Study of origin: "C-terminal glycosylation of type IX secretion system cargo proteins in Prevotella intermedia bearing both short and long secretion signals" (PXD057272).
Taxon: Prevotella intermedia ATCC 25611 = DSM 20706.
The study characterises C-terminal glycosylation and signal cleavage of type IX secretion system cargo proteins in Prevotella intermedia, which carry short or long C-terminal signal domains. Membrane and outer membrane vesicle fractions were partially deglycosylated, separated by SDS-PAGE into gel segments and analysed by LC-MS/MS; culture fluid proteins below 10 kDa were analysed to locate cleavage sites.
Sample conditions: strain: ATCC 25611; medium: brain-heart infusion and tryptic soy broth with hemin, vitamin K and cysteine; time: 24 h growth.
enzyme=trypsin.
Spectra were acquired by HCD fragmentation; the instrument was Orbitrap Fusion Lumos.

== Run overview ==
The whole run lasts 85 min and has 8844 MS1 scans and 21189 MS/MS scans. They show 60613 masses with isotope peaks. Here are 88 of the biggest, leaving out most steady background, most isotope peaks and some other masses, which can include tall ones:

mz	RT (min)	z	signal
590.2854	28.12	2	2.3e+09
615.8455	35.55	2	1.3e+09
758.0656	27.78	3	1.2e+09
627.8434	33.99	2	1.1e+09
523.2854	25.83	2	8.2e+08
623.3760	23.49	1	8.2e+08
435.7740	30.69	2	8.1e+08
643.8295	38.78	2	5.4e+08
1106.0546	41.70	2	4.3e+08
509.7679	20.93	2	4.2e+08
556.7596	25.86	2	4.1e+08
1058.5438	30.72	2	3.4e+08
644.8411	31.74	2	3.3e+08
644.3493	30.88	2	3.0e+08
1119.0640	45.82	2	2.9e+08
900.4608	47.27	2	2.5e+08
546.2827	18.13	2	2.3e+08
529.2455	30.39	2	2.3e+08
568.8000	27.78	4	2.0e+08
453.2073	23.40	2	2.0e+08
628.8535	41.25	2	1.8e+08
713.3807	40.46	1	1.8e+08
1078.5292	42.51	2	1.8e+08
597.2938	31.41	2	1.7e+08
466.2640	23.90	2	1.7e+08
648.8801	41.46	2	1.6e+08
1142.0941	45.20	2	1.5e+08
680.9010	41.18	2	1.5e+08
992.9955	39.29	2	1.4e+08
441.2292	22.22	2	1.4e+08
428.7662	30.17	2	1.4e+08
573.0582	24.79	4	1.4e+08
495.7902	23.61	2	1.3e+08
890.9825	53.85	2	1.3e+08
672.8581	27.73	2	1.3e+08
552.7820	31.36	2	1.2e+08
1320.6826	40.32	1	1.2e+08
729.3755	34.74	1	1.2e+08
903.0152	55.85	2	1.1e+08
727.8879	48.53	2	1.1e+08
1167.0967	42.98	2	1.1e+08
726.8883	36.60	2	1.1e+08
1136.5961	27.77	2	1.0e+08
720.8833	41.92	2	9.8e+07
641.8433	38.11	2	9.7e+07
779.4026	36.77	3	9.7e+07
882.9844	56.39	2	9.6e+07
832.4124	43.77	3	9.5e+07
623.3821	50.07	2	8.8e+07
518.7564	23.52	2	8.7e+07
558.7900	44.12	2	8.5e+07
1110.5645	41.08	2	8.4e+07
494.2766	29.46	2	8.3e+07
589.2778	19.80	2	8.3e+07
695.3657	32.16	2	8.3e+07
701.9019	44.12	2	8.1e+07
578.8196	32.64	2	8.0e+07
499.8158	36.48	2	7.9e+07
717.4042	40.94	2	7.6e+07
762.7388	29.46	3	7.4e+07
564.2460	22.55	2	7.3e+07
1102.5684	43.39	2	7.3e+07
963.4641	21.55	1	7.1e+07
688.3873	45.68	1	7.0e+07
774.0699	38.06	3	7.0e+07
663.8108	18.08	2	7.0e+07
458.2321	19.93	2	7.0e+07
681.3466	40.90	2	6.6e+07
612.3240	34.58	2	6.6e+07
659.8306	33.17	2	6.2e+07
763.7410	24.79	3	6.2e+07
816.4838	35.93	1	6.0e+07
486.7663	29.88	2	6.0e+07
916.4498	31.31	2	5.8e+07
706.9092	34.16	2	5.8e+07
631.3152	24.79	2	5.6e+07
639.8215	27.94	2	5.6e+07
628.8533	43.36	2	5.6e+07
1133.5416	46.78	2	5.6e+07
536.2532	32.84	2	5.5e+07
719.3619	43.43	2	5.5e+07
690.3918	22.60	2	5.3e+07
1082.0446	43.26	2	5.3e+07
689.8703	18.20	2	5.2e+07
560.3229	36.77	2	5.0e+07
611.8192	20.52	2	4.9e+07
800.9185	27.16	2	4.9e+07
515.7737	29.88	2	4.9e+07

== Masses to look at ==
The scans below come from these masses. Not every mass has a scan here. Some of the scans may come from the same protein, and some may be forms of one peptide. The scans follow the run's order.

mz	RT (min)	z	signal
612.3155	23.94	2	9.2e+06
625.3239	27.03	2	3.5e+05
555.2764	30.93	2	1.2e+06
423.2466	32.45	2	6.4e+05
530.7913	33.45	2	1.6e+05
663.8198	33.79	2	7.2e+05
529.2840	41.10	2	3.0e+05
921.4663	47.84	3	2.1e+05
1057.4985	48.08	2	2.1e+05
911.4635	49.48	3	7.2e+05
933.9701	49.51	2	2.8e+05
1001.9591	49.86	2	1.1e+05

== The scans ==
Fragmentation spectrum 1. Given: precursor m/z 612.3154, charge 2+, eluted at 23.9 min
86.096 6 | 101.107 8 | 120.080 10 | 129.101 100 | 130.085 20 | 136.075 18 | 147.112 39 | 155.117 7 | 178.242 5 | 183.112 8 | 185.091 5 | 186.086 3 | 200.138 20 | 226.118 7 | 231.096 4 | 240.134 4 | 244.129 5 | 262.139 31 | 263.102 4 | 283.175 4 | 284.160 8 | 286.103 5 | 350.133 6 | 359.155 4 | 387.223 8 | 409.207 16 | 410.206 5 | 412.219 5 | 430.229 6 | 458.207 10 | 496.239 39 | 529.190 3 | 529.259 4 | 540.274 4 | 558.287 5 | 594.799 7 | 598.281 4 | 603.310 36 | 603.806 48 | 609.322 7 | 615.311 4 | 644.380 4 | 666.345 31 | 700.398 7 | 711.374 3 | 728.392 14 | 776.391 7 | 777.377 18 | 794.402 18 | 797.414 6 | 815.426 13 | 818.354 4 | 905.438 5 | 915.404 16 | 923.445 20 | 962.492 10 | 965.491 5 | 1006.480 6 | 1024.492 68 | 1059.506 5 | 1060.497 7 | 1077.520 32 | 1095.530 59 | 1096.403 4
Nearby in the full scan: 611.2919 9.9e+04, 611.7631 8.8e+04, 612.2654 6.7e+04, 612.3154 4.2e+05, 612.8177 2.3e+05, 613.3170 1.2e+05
Candidate: KATEQGISFDK [near certain]
Annotation: y1-H2O (129.101), y9 (1024.492), y10 (1095.530), p-NH3++ (603.806), y4 (496.239), y1 (147.112), p-H2O++ (603.310), b10 (1077.520), y2 (262.139), y6 (666.345), y8 (923.445), b2 (200.138), y1-NH3 (130.085), y7 (794.402), y7-NH3 (777.377), y3 (409.207), b7 (728.392), b8 (815.426), imm(F) (120.080), b9 (962.492), b2-NH3 (183.112), a1 (101.107), b3-NH3 (284.160), a7 (700.398), b10-NH3 (1060.497), y7-H2O (776.391), y5 (609.322), internal SFD (350.133), b4 (430.229), b8-H2O (797.414), y9-H2O (1006.480), imm(L/I) (86.096), b5 (558.287), b10-H2O (1059.506), b4-H2O (412.219), y8-H2O (905.438), y2-H2O (244.129), b6-NH3 (598.281), b3-H2O (283.175), b6 (615.311), internal TEQ (359.155), internal FD (263.102), b5-H2O (540.274), internal TE (231.096), internal QG (186.086)

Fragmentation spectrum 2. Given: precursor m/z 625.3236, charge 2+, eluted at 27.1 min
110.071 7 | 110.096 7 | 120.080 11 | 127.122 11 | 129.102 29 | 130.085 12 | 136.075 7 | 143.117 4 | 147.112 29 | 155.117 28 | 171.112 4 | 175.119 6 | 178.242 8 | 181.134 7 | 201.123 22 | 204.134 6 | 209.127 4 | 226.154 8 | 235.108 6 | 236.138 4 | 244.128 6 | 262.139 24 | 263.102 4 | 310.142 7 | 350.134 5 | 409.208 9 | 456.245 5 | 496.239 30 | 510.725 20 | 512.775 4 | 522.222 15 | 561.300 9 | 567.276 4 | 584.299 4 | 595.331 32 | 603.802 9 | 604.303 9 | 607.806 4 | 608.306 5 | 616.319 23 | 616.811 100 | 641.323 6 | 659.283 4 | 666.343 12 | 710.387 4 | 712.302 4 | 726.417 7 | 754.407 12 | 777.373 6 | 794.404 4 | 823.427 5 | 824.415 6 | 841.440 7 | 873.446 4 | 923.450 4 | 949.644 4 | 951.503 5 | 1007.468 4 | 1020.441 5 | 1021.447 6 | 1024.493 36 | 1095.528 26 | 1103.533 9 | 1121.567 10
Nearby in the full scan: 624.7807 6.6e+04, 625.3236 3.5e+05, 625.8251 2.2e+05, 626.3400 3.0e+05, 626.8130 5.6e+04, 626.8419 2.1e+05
Compared with scan 1, this peptide measures about 26.02 Da heavier. Recurring here: scan 1's y2, y3, y4, y6, y7, y8, y9 and y10. Shifted by that mass: scan 1's b2 to 226.154, b4 to 456.245, b5 to 584.299, b6 to 641.323, b7 to 754.407.
Candidate: (+26.02)-KATEQGISFDK [very likely]
Annotation: p-NH3++ (616.811), y9 (1024.493), y4 (496.239), y1 (147.112), y1-H2O (129.102), b1 (155.117), y10 (1095.528), y2 (262.139), p-H2O++ (616.319), internal IS (201.123), y1-NH3 (130.085), y6 (666.343), b7 (754.407), a1 (127.122), imm(F) (120.080), y3 (409.208), b10 (1103.533), b2 (226.154), b8 (841.440), a7 (726.417), y7-NH3 (777.373), b6 (641.323), b8-NH3 (824.415), y2-H2O (244.128), internal SF (235.108), b4 (456.245), internal SFD (350.134), b8-H2O (823.427), b5-NH3 (567.276), y8 (923.450), y9-NH3 (1007.468), y7 (794.404), b2-NH3 (209.127), internal GI-CO (143.117), b5 (584.299), internal GI (171.112), internal FD (263.102)

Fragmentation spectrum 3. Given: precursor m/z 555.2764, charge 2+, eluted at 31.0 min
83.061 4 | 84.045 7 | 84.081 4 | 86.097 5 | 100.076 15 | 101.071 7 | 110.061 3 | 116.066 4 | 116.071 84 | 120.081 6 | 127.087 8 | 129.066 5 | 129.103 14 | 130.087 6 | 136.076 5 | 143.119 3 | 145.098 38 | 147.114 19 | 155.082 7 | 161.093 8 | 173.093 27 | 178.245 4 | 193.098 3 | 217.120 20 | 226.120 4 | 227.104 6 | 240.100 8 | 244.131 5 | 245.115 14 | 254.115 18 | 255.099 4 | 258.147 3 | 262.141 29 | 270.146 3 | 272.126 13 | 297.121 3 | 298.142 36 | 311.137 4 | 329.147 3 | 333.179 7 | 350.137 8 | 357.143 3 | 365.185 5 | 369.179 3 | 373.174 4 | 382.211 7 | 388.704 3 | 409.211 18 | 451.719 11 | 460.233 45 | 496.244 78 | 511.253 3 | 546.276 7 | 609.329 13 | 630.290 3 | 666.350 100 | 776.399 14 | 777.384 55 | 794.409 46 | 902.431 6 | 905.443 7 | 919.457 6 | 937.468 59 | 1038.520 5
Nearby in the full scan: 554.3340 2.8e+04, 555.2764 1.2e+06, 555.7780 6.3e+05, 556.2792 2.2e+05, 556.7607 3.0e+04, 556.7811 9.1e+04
Compared with scan 1, this peptide measures about 114.08 Da lighter. Recurring here: scan 1's y1, y2, y3, y4, y5, y6 and y7.
Candidate: ATE(+14.02)QGISFDK [very likely]
Annotation: y6 (666.350), y4 (496.244), y8 (937.468), y7-NH3 (777.384), y7 (794.409), y8-H2O++ (460.233), a2 (145.098), b3-H2O (298.142), y2 (262.141), b2 (173.093), y1 (147.114), y3 (409.211), internal E(+14.02)Q-H2O (254.115), y1-H2O (129.103), y7-H2O (776.399), y2-NH3 (245.115), y5 (609.329), internal E(+14.02)Q (272.126), internal SFD (350.137), p-H2O++ (546.276), b2-H2O (155.082), imm(Q) (101.071), imm(Q-NH3) (84.045), y1-NH3 (130.087), y8-H2O (919.457), imm(F) (120.081), imm(L/I) (86.097), y9 (1038.520), y2-H2O (244.131), internal TE(+14.02)Q (373.174), internal E(+14.02)QG-H2O (311.137), imm(K-NH3) (84.081), y7-H2O++ (388.704), y9-NH3++ (511.253), internal E(+14.02)QG (329.147), internal GIS (258.147)

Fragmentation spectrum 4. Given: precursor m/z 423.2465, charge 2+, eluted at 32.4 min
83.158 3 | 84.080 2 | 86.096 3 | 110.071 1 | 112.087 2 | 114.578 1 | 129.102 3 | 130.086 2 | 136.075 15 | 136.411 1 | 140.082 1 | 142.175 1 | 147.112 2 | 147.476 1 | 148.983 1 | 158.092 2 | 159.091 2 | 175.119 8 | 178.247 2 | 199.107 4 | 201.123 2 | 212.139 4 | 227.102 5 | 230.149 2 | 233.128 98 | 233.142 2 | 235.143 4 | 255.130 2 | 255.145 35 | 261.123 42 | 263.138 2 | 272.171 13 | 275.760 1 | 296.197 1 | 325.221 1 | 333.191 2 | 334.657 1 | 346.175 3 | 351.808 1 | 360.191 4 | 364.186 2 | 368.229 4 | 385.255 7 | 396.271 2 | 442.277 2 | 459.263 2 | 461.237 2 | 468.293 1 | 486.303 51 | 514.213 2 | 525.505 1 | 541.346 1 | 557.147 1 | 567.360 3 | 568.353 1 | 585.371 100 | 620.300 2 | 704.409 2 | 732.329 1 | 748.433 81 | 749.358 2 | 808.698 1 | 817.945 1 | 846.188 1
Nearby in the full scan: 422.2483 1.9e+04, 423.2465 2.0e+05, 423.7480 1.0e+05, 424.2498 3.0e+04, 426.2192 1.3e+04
Candidate: PYVTLPR [near certain]
Annotation: y5 (585.371), a2 (233.128), y6 (748.433), y4 (486.303), b2 (261.123), y2-NH3 (255.145), imm(Y) (136.075), y2 (272.171), y1 (175.119), y3 (385.255), y4-NH3++ (235.143), y3-NH3 (368.229), b3 (360.191), internal YVT-H2O (346.175), y5-H2O (567.360), imm(L/I) (86.096), internal YVT (364.186), imm(R-NH3) (112.087), internal VT (201.123), y1-NH3 (158.092), internal YV (263.138), b4 (461.237), y4-H2O (468.293)

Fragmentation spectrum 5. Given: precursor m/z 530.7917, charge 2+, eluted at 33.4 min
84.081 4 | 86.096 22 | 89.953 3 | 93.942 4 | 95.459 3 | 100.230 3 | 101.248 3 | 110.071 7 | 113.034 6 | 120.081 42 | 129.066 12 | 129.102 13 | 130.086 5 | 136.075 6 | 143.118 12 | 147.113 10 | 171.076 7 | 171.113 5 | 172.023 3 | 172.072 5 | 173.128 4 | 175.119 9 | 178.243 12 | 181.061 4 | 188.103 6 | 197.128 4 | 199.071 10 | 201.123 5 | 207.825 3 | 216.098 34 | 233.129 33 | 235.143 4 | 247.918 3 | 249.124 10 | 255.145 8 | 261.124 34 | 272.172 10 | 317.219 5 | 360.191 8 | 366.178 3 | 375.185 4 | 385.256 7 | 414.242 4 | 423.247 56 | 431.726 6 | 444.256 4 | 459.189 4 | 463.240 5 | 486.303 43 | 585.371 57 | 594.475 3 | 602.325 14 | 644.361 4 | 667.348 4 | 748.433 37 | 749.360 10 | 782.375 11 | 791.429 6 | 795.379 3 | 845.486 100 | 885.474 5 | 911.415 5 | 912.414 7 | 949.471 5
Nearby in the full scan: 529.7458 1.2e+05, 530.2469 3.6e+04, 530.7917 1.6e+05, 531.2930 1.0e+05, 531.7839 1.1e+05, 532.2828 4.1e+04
Against scan 4, this peptide measures about 215.09 Da heavier. Shared peaks include that scan's y1, y2, y3, y4, y5 and y6.
Candidate: TNPYVTLPR [near certain]
Annotation: y7 (845.486), y5 (585.371), y7++ (423.247), y4 (486.303), y6 (748.433), internal PY (261.124), b2 (216.098), internal PY-CO (233.129), imm(L/I) (86.096), b2-NH3 (199.071), y2 (272.172), y1 (175.119), internal PYV (360.191), y2-NH3 (255.145), y3 (385.256), imm(Y) (136.075), a2 (188.103), internal VT (201.123), internal VT-CO (173.128), y7-H2O++ (414.242), b4-NH3 (459.189), y4-NH3++ (235.143)

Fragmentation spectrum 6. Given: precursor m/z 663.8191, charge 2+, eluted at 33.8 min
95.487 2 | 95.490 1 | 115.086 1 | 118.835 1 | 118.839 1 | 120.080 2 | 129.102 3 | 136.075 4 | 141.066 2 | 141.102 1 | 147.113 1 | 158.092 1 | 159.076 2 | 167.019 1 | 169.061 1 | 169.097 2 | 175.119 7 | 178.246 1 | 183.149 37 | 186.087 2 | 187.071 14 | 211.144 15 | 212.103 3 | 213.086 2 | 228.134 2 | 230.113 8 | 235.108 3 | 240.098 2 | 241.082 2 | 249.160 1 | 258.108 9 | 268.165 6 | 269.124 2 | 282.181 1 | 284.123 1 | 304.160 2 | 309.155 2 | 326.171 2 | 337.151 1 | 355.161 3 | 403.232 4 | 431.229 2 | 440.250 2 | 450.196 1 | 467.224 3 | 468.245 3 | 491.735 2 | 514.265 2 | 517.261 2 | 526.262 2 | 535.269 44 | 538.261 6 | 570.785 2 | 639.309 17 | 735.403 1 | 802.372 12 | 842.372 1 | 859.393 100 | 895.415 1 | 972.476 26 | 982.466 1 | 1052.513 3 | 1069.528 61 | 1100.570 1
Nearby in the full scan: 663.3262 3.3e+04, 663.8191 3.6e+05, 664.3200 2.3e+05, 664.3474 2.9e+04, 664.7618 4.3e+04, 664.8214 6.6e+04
Candidate: AN(+0.98)APIGYTAYER [near certain]
Annotation: y7 (859.393), y9 (1069.528), y9++ (535.269), internal PI-CO (183.149), y8 (972.476), y5 (639.309), internal PI (211.144), b2 (187.071), y6 (802.372), b3 (258.108), a3 (230.113), y1 (175.119), internal PIG (268.165), y4 (538.261), imm(Y) (136.075), internal AY (235.108), b4 (355.161), y3 (467.224), b5 (468.245), y9-NH3 (1052.513), y10++ (570.785), internal PIGY (431.229), a2 (159.076), internal AP (169.097), b3-NH3 (241.082), b3-H2O (240.098), a5 (440.250), y2 (304.160), y9-H2O++ (526.262), y3-NH3 (450.196), y7-NH3 (842.372), internal API (282.181), internal AP-CO (141.102), y1-NH3 (158.092), internal N(+0.98)AP (284.123), b4-H2O (337.151), b2-H2O (169.061)

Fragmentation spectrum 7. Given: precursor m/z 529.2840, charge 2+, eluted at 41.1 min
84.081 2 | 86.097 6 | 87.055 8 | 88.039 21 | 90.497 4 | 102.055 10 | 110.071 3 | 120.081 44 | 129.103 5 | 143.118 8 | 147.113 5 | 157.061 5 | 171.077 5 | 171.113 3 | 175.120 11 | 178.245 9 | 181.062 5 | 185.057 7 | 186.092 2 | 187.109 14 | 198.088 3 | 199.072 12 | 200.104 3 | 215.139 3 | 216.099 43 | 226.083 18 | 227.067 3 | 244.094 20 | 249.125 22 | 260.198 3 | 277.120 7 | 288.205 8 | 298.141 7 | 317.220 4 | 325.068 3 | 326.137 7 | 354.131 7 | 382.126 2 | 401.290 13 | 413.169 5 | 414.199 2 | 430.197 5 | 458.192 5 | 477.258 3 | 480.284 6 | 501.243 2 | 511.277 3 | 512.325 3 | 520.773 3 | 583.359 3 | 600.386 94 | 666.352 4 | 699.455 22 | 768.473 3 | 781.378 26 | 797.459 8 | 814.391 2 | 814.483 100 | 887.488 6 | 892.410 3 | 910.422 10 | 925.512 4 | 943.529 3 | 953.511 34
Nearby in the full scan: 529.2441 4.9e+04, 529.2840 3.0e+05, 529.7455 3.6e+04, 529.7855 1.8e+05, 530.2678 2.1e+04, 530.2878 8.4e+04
Candidate: NEN(+0.98)VAQLLR [near certain]
Annotation: y7 (814.483), y5 (600.386), a2 (216.099), y6 (699.455), b2 (244.094), b2-H2O (226.083), y3 (401.290), y1 (175.120), imm(E) (102.055), y2 (288.205), y7-NH3 (797.459), a1 (87.055), internal VA-CO (143.118), imm(L/I) (86.097), a4 (430.197), b4 (458.192), y8-H2O (925.512), y8 (943.529), internal VA (171.113), y5-NH3 (583.359), internal AQ (200.104), b2-NH3 (227.067), y4-NH3 (512.325), p-NH3++ (520.773), internal N(+0.98)VAQ (414.199)

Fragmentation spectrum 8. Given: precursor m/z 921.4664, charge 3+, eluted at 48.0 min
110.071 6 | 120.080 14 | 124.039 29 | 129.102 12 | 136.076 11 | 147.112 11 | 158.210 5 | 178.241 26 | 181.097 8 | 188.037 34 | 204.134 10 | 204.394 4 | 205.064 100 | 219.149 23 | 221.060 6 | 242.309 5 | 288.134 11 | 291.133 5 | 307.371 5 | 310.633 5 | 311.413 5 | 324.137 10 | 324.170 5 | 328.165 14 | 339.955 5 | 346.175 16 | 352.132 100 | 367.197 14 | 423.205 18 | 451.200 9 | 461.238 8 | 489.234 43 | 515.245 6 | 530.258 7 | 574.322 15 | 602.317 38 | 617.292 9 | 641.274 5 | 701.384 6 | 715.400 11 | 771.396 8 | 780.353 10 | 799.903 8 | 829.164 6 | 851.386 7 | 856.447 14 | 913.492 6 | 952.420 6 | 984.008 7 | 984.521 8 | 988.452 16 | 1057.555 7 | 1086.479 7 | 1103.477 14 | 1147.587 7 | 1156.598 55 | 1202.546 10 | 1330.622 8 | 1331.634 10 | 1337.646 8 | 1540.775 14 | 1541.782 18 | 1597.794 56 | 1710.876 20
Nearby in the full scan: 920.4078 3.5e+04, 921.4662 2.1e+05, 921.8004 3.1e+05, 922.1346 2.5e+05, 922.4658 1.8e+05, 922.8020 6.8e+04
Candidate: GM(+15.99)FVPTFE(+14.02)IIGPIKVDHAYSYYGK [very likely]
Annotation: b3 (352.132), b2 (205.064), y14 (1597.794), y20++ (1156.598), internal PTFE(+14.02) (489.234), internal PTFE(+14.02)I (602.317), y15 (1710.876), y13 isotope (1541.782), a4 (423.205), y8 (988.452), internal PTF (346.175), y13 (1540.775), imm(F) (120.080), y3 (367.197), y9 (1103.477), internal PTF-H2O (328.165), y1-H2O (129.102), b3-CH4SO (288.134), imm(Y) (136.076), y1 (147.112), internal PTFE(+14.02)II (715.400), y10 (1202.546), y2 (204.134), y6 (780.353), a3 (324.137), y5 (617.292), b4 (451.200), y4 (530.258), y18++ (1057.555), y7 (851.386), b10-H2O (1147.587), y17++ (984.008), imm(H) (110.071), internal FE(+14.02) (291.133)

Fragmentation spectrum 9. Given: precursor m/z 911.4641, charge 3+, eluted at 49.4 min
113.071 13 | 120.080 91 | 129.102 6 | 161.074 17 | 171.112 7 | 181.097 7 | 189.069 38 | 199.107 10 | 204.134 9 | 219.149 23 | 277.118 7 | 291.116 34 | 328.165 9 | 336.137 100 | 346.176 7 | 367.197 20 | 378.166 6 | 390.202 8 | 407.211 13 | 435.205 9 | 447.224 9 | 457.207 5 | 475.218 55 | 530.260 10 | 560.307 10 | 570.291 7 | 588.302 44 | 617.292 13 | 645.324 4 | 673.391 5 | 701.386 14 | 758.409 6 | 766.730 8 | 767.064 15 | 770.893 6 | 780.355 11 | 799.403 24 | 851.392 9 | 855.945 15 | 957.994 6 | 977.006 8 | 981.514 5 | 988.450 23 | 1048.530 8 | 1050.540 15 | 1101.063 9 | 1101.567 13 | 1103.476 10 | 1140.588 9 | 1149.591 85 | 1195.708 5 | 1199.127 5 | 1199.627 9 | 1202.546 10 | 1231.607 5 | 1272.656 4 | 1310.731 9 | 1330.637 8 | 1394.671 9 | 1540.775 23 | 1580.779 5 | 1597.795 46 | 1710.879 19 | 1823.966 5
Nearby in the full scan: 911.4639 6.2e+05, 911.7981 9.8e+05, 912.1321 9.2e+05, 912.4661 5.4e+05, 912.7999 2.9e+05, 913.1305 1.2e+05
Compared with scan 8, the neutral mass is about 30.01 Da lighter. Shared peaks include scan 8's y6, y7, y8, y9, y10, y13, y14 and y15.
Candidate: GMFVPTFEIIGPIKVDHAYSYYGK [near certain]
Annotation: b3 (336.137), imm(F) (120.080), y20++ (1149.591), internal PTFE (475.218), y14 (1597.795), internal PTFEI (588.302), b2 (189.069), y14++ (799.403), y13 (1540.775), y8 (988.450), y3 (367.197), y15 (1710.879), a2 (161.074), y18++ (1050.540), y15++ (855.945), internal PTFEII (701.386), y19++ isotope (1101.567), y5 (617.292), a4 (407.211), y6 (780.355), y4 (530.260), internal PT (199.107), y10 (1202.546), y9 (1103.476), y20-H2O++ (1140.588), y19++ (1101.063), internal PTF-H2O (328.165), y7 (851.392), b4 (435.205), y21++ isotope (1199.627), y2 (204.134), y11 (1330.637), internal FEI (390.202), internal IG (171.112), internal PTF (346.176), internal PT-H2O (181.097), internal FE (277.118), y13++ (770.893), y1-H2O (129.102), internal TFE (378.166), y21++ (1199.127), y14-NH3 (1580.779), y16 (1823.966), y22++ (1272.656)

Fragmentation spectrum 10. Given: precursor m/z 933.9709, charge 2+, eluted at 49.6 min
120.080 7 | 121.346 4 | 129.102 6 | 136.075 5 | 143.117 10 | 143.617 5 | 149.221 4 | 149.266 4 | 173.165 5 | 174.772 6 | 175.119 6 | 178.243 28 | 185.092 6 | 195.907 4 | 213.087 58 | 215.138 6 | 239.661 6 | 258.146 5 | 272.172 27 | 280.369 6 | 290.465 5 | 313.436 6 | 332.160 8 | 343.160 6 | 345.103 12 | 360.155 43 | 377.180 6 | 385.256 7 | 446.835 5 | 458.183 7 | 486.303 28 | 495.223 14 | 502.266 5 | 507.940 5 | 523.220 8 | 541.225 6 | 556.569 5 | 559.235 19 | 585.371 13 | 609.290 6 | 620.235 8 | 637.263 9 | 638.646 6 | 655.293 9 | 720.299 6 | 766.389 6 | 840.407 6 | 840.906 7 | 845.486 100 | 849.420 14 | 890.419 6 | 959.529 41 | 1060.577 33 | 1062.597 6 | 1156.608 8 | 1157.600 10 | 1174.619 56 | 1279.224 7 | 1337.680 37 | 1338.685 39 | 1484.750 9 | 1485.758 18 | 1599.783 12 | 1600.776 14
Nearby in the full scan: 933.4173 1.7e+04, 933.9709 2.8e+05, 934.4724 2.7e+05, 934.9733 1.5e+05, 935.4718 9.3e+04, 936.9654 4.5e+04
Against scan 5, this peptide measures about 806.36 Da heavier. The peaks in common include that scan's y1, y2, y3, y4, y5 and y7.
Candidate: GLPDFYNTNPYVTLPR [near certain]
Annotation: y7 (845.486), internal PD (213.087), y10 (1174.619), internal PDF (360.155), y8 (959.529), y11 isotope (1338.685), y11 (1337.680), y9 (1060.577), y4 (486.303), y2 (272.172), y13 isotope (1600.776), y5 (585.371), y13 (1599.783), y10-NH3 (1157.600), a2 (143.117), y12 (1484.750), internal PDFYN (637.263), internal PDFY (523.220), y10-H2O (1156.608), y14-NH3++ isotope (840.906), y3 (385.256), imm(F) (120.080), internal TL (215.138), y14-NH3++ (840.407), internal PD-CO (185.092), y1 (175.119), imm(Y) (136.075)

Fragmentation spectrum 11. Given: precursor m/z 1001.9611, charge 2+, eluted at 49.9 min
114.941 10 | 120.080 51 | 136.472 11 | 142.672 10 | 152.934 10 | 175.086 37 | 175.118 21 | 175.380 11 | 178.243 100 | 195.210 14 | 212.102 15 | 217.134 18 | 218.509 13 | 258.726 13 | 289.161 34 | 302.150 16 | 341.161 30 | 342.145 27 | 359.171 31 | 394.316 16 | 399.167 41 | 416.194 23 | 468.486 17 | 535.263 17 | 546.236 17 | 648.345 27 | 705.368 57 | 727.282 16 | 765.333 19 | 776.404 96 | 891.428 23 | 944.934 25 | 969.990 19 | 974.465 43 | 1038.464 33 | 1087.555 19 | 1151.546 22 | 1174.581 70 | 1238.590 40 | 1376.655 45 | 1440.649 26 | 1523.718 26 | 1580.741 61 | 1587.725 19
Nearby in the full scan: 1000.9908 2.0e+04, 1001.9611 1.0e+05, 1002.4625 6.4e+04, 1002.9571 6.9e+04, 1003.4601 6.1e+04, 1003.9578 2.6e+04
Candidate: NPFGFW(+15.99)SIM(+15.99)DAGPYVNR [very likely]
Annotation: y7 (776.404), y11-CH4SO (1174.581), y14-CH4SO (1580.741), y6 (705.368), imm(F) (120.080), y12-CH4SO (1376.655), y9-CH4SO (974.465), b4-NH3 (399.167), y11 (1238.590), y2 (289.161), y9 (1038.464), b3 (359.171), b3-H2O (341.161), y5 (648.345), b3-NH3 (342.145), y13-CH4SO (1523.718), y12 (1440.649), y16++ (944.934), y8 (891.428), b4 (416.194), y10 (1151.546), y1 (175.118), y13 (1587.725), b6 (765.333), y10-CH4SO (1087.555), b5-NH3 (546.236), internal PFG (302.150), b2 (212.102)

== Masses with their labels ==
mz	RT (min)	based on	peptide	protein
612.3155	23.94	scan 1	KATEQGISFDK	Peptidase M6 (A0A2M8M7Z6)
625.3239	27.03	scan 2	(+26.02)-KATEQGISFDK	Peptidase M6 (A0A2M8M7Z6)
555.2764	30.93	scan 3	ATE(+14.02)QGISFDK	Peptidase M6 (A0A2M8M7Z6)
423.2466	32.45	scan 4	PYVTLPR	Peptidase M6 (A0A2M8M7Z6)
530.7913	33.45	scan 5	TNPYVTLPR	Peptidase M6 (A0A2M8M7Z6)
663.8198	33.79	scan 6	AN(+0.98)APIGYTAYER	Peptidase M6 (A0A2M8M7Z6)
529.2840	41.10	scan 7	NEN(+0.98)VAQLLR	Peptidase M6 (A0A2M8M7Z6)
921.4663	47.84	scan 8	GM(+15.99)FVPTFE(+14.02)IIGPIKVDHAYSYYGK	Peptidase M6 (A0A2M8M7Z6)
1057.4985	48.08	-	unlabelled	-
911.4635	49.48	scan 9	GMFVPTFEIIGPIKVDHAYSYYGK	Peptidase M6 (A0A2M8M7Z6)
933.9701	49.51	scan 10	GLPDFYNTNPYVTLPR	Peptidase M6 (A0A2M8M7Z6)
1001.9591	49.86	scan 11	NPFGFW(+15.99)SIM(+15.99)DAGPYVNR	Peptidase M6 (A0A2M8M7Z6)

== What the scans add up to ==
- Scans 1, 2, 3, 4, 5, 6, 7, 8, 9, 10 and 11: 9 peptides of Peptidase M6 (CUB97_03000, A0A2M8M7Z6). These scans cover residues 204-236, 241-251 and 332-376 of its 583 residues.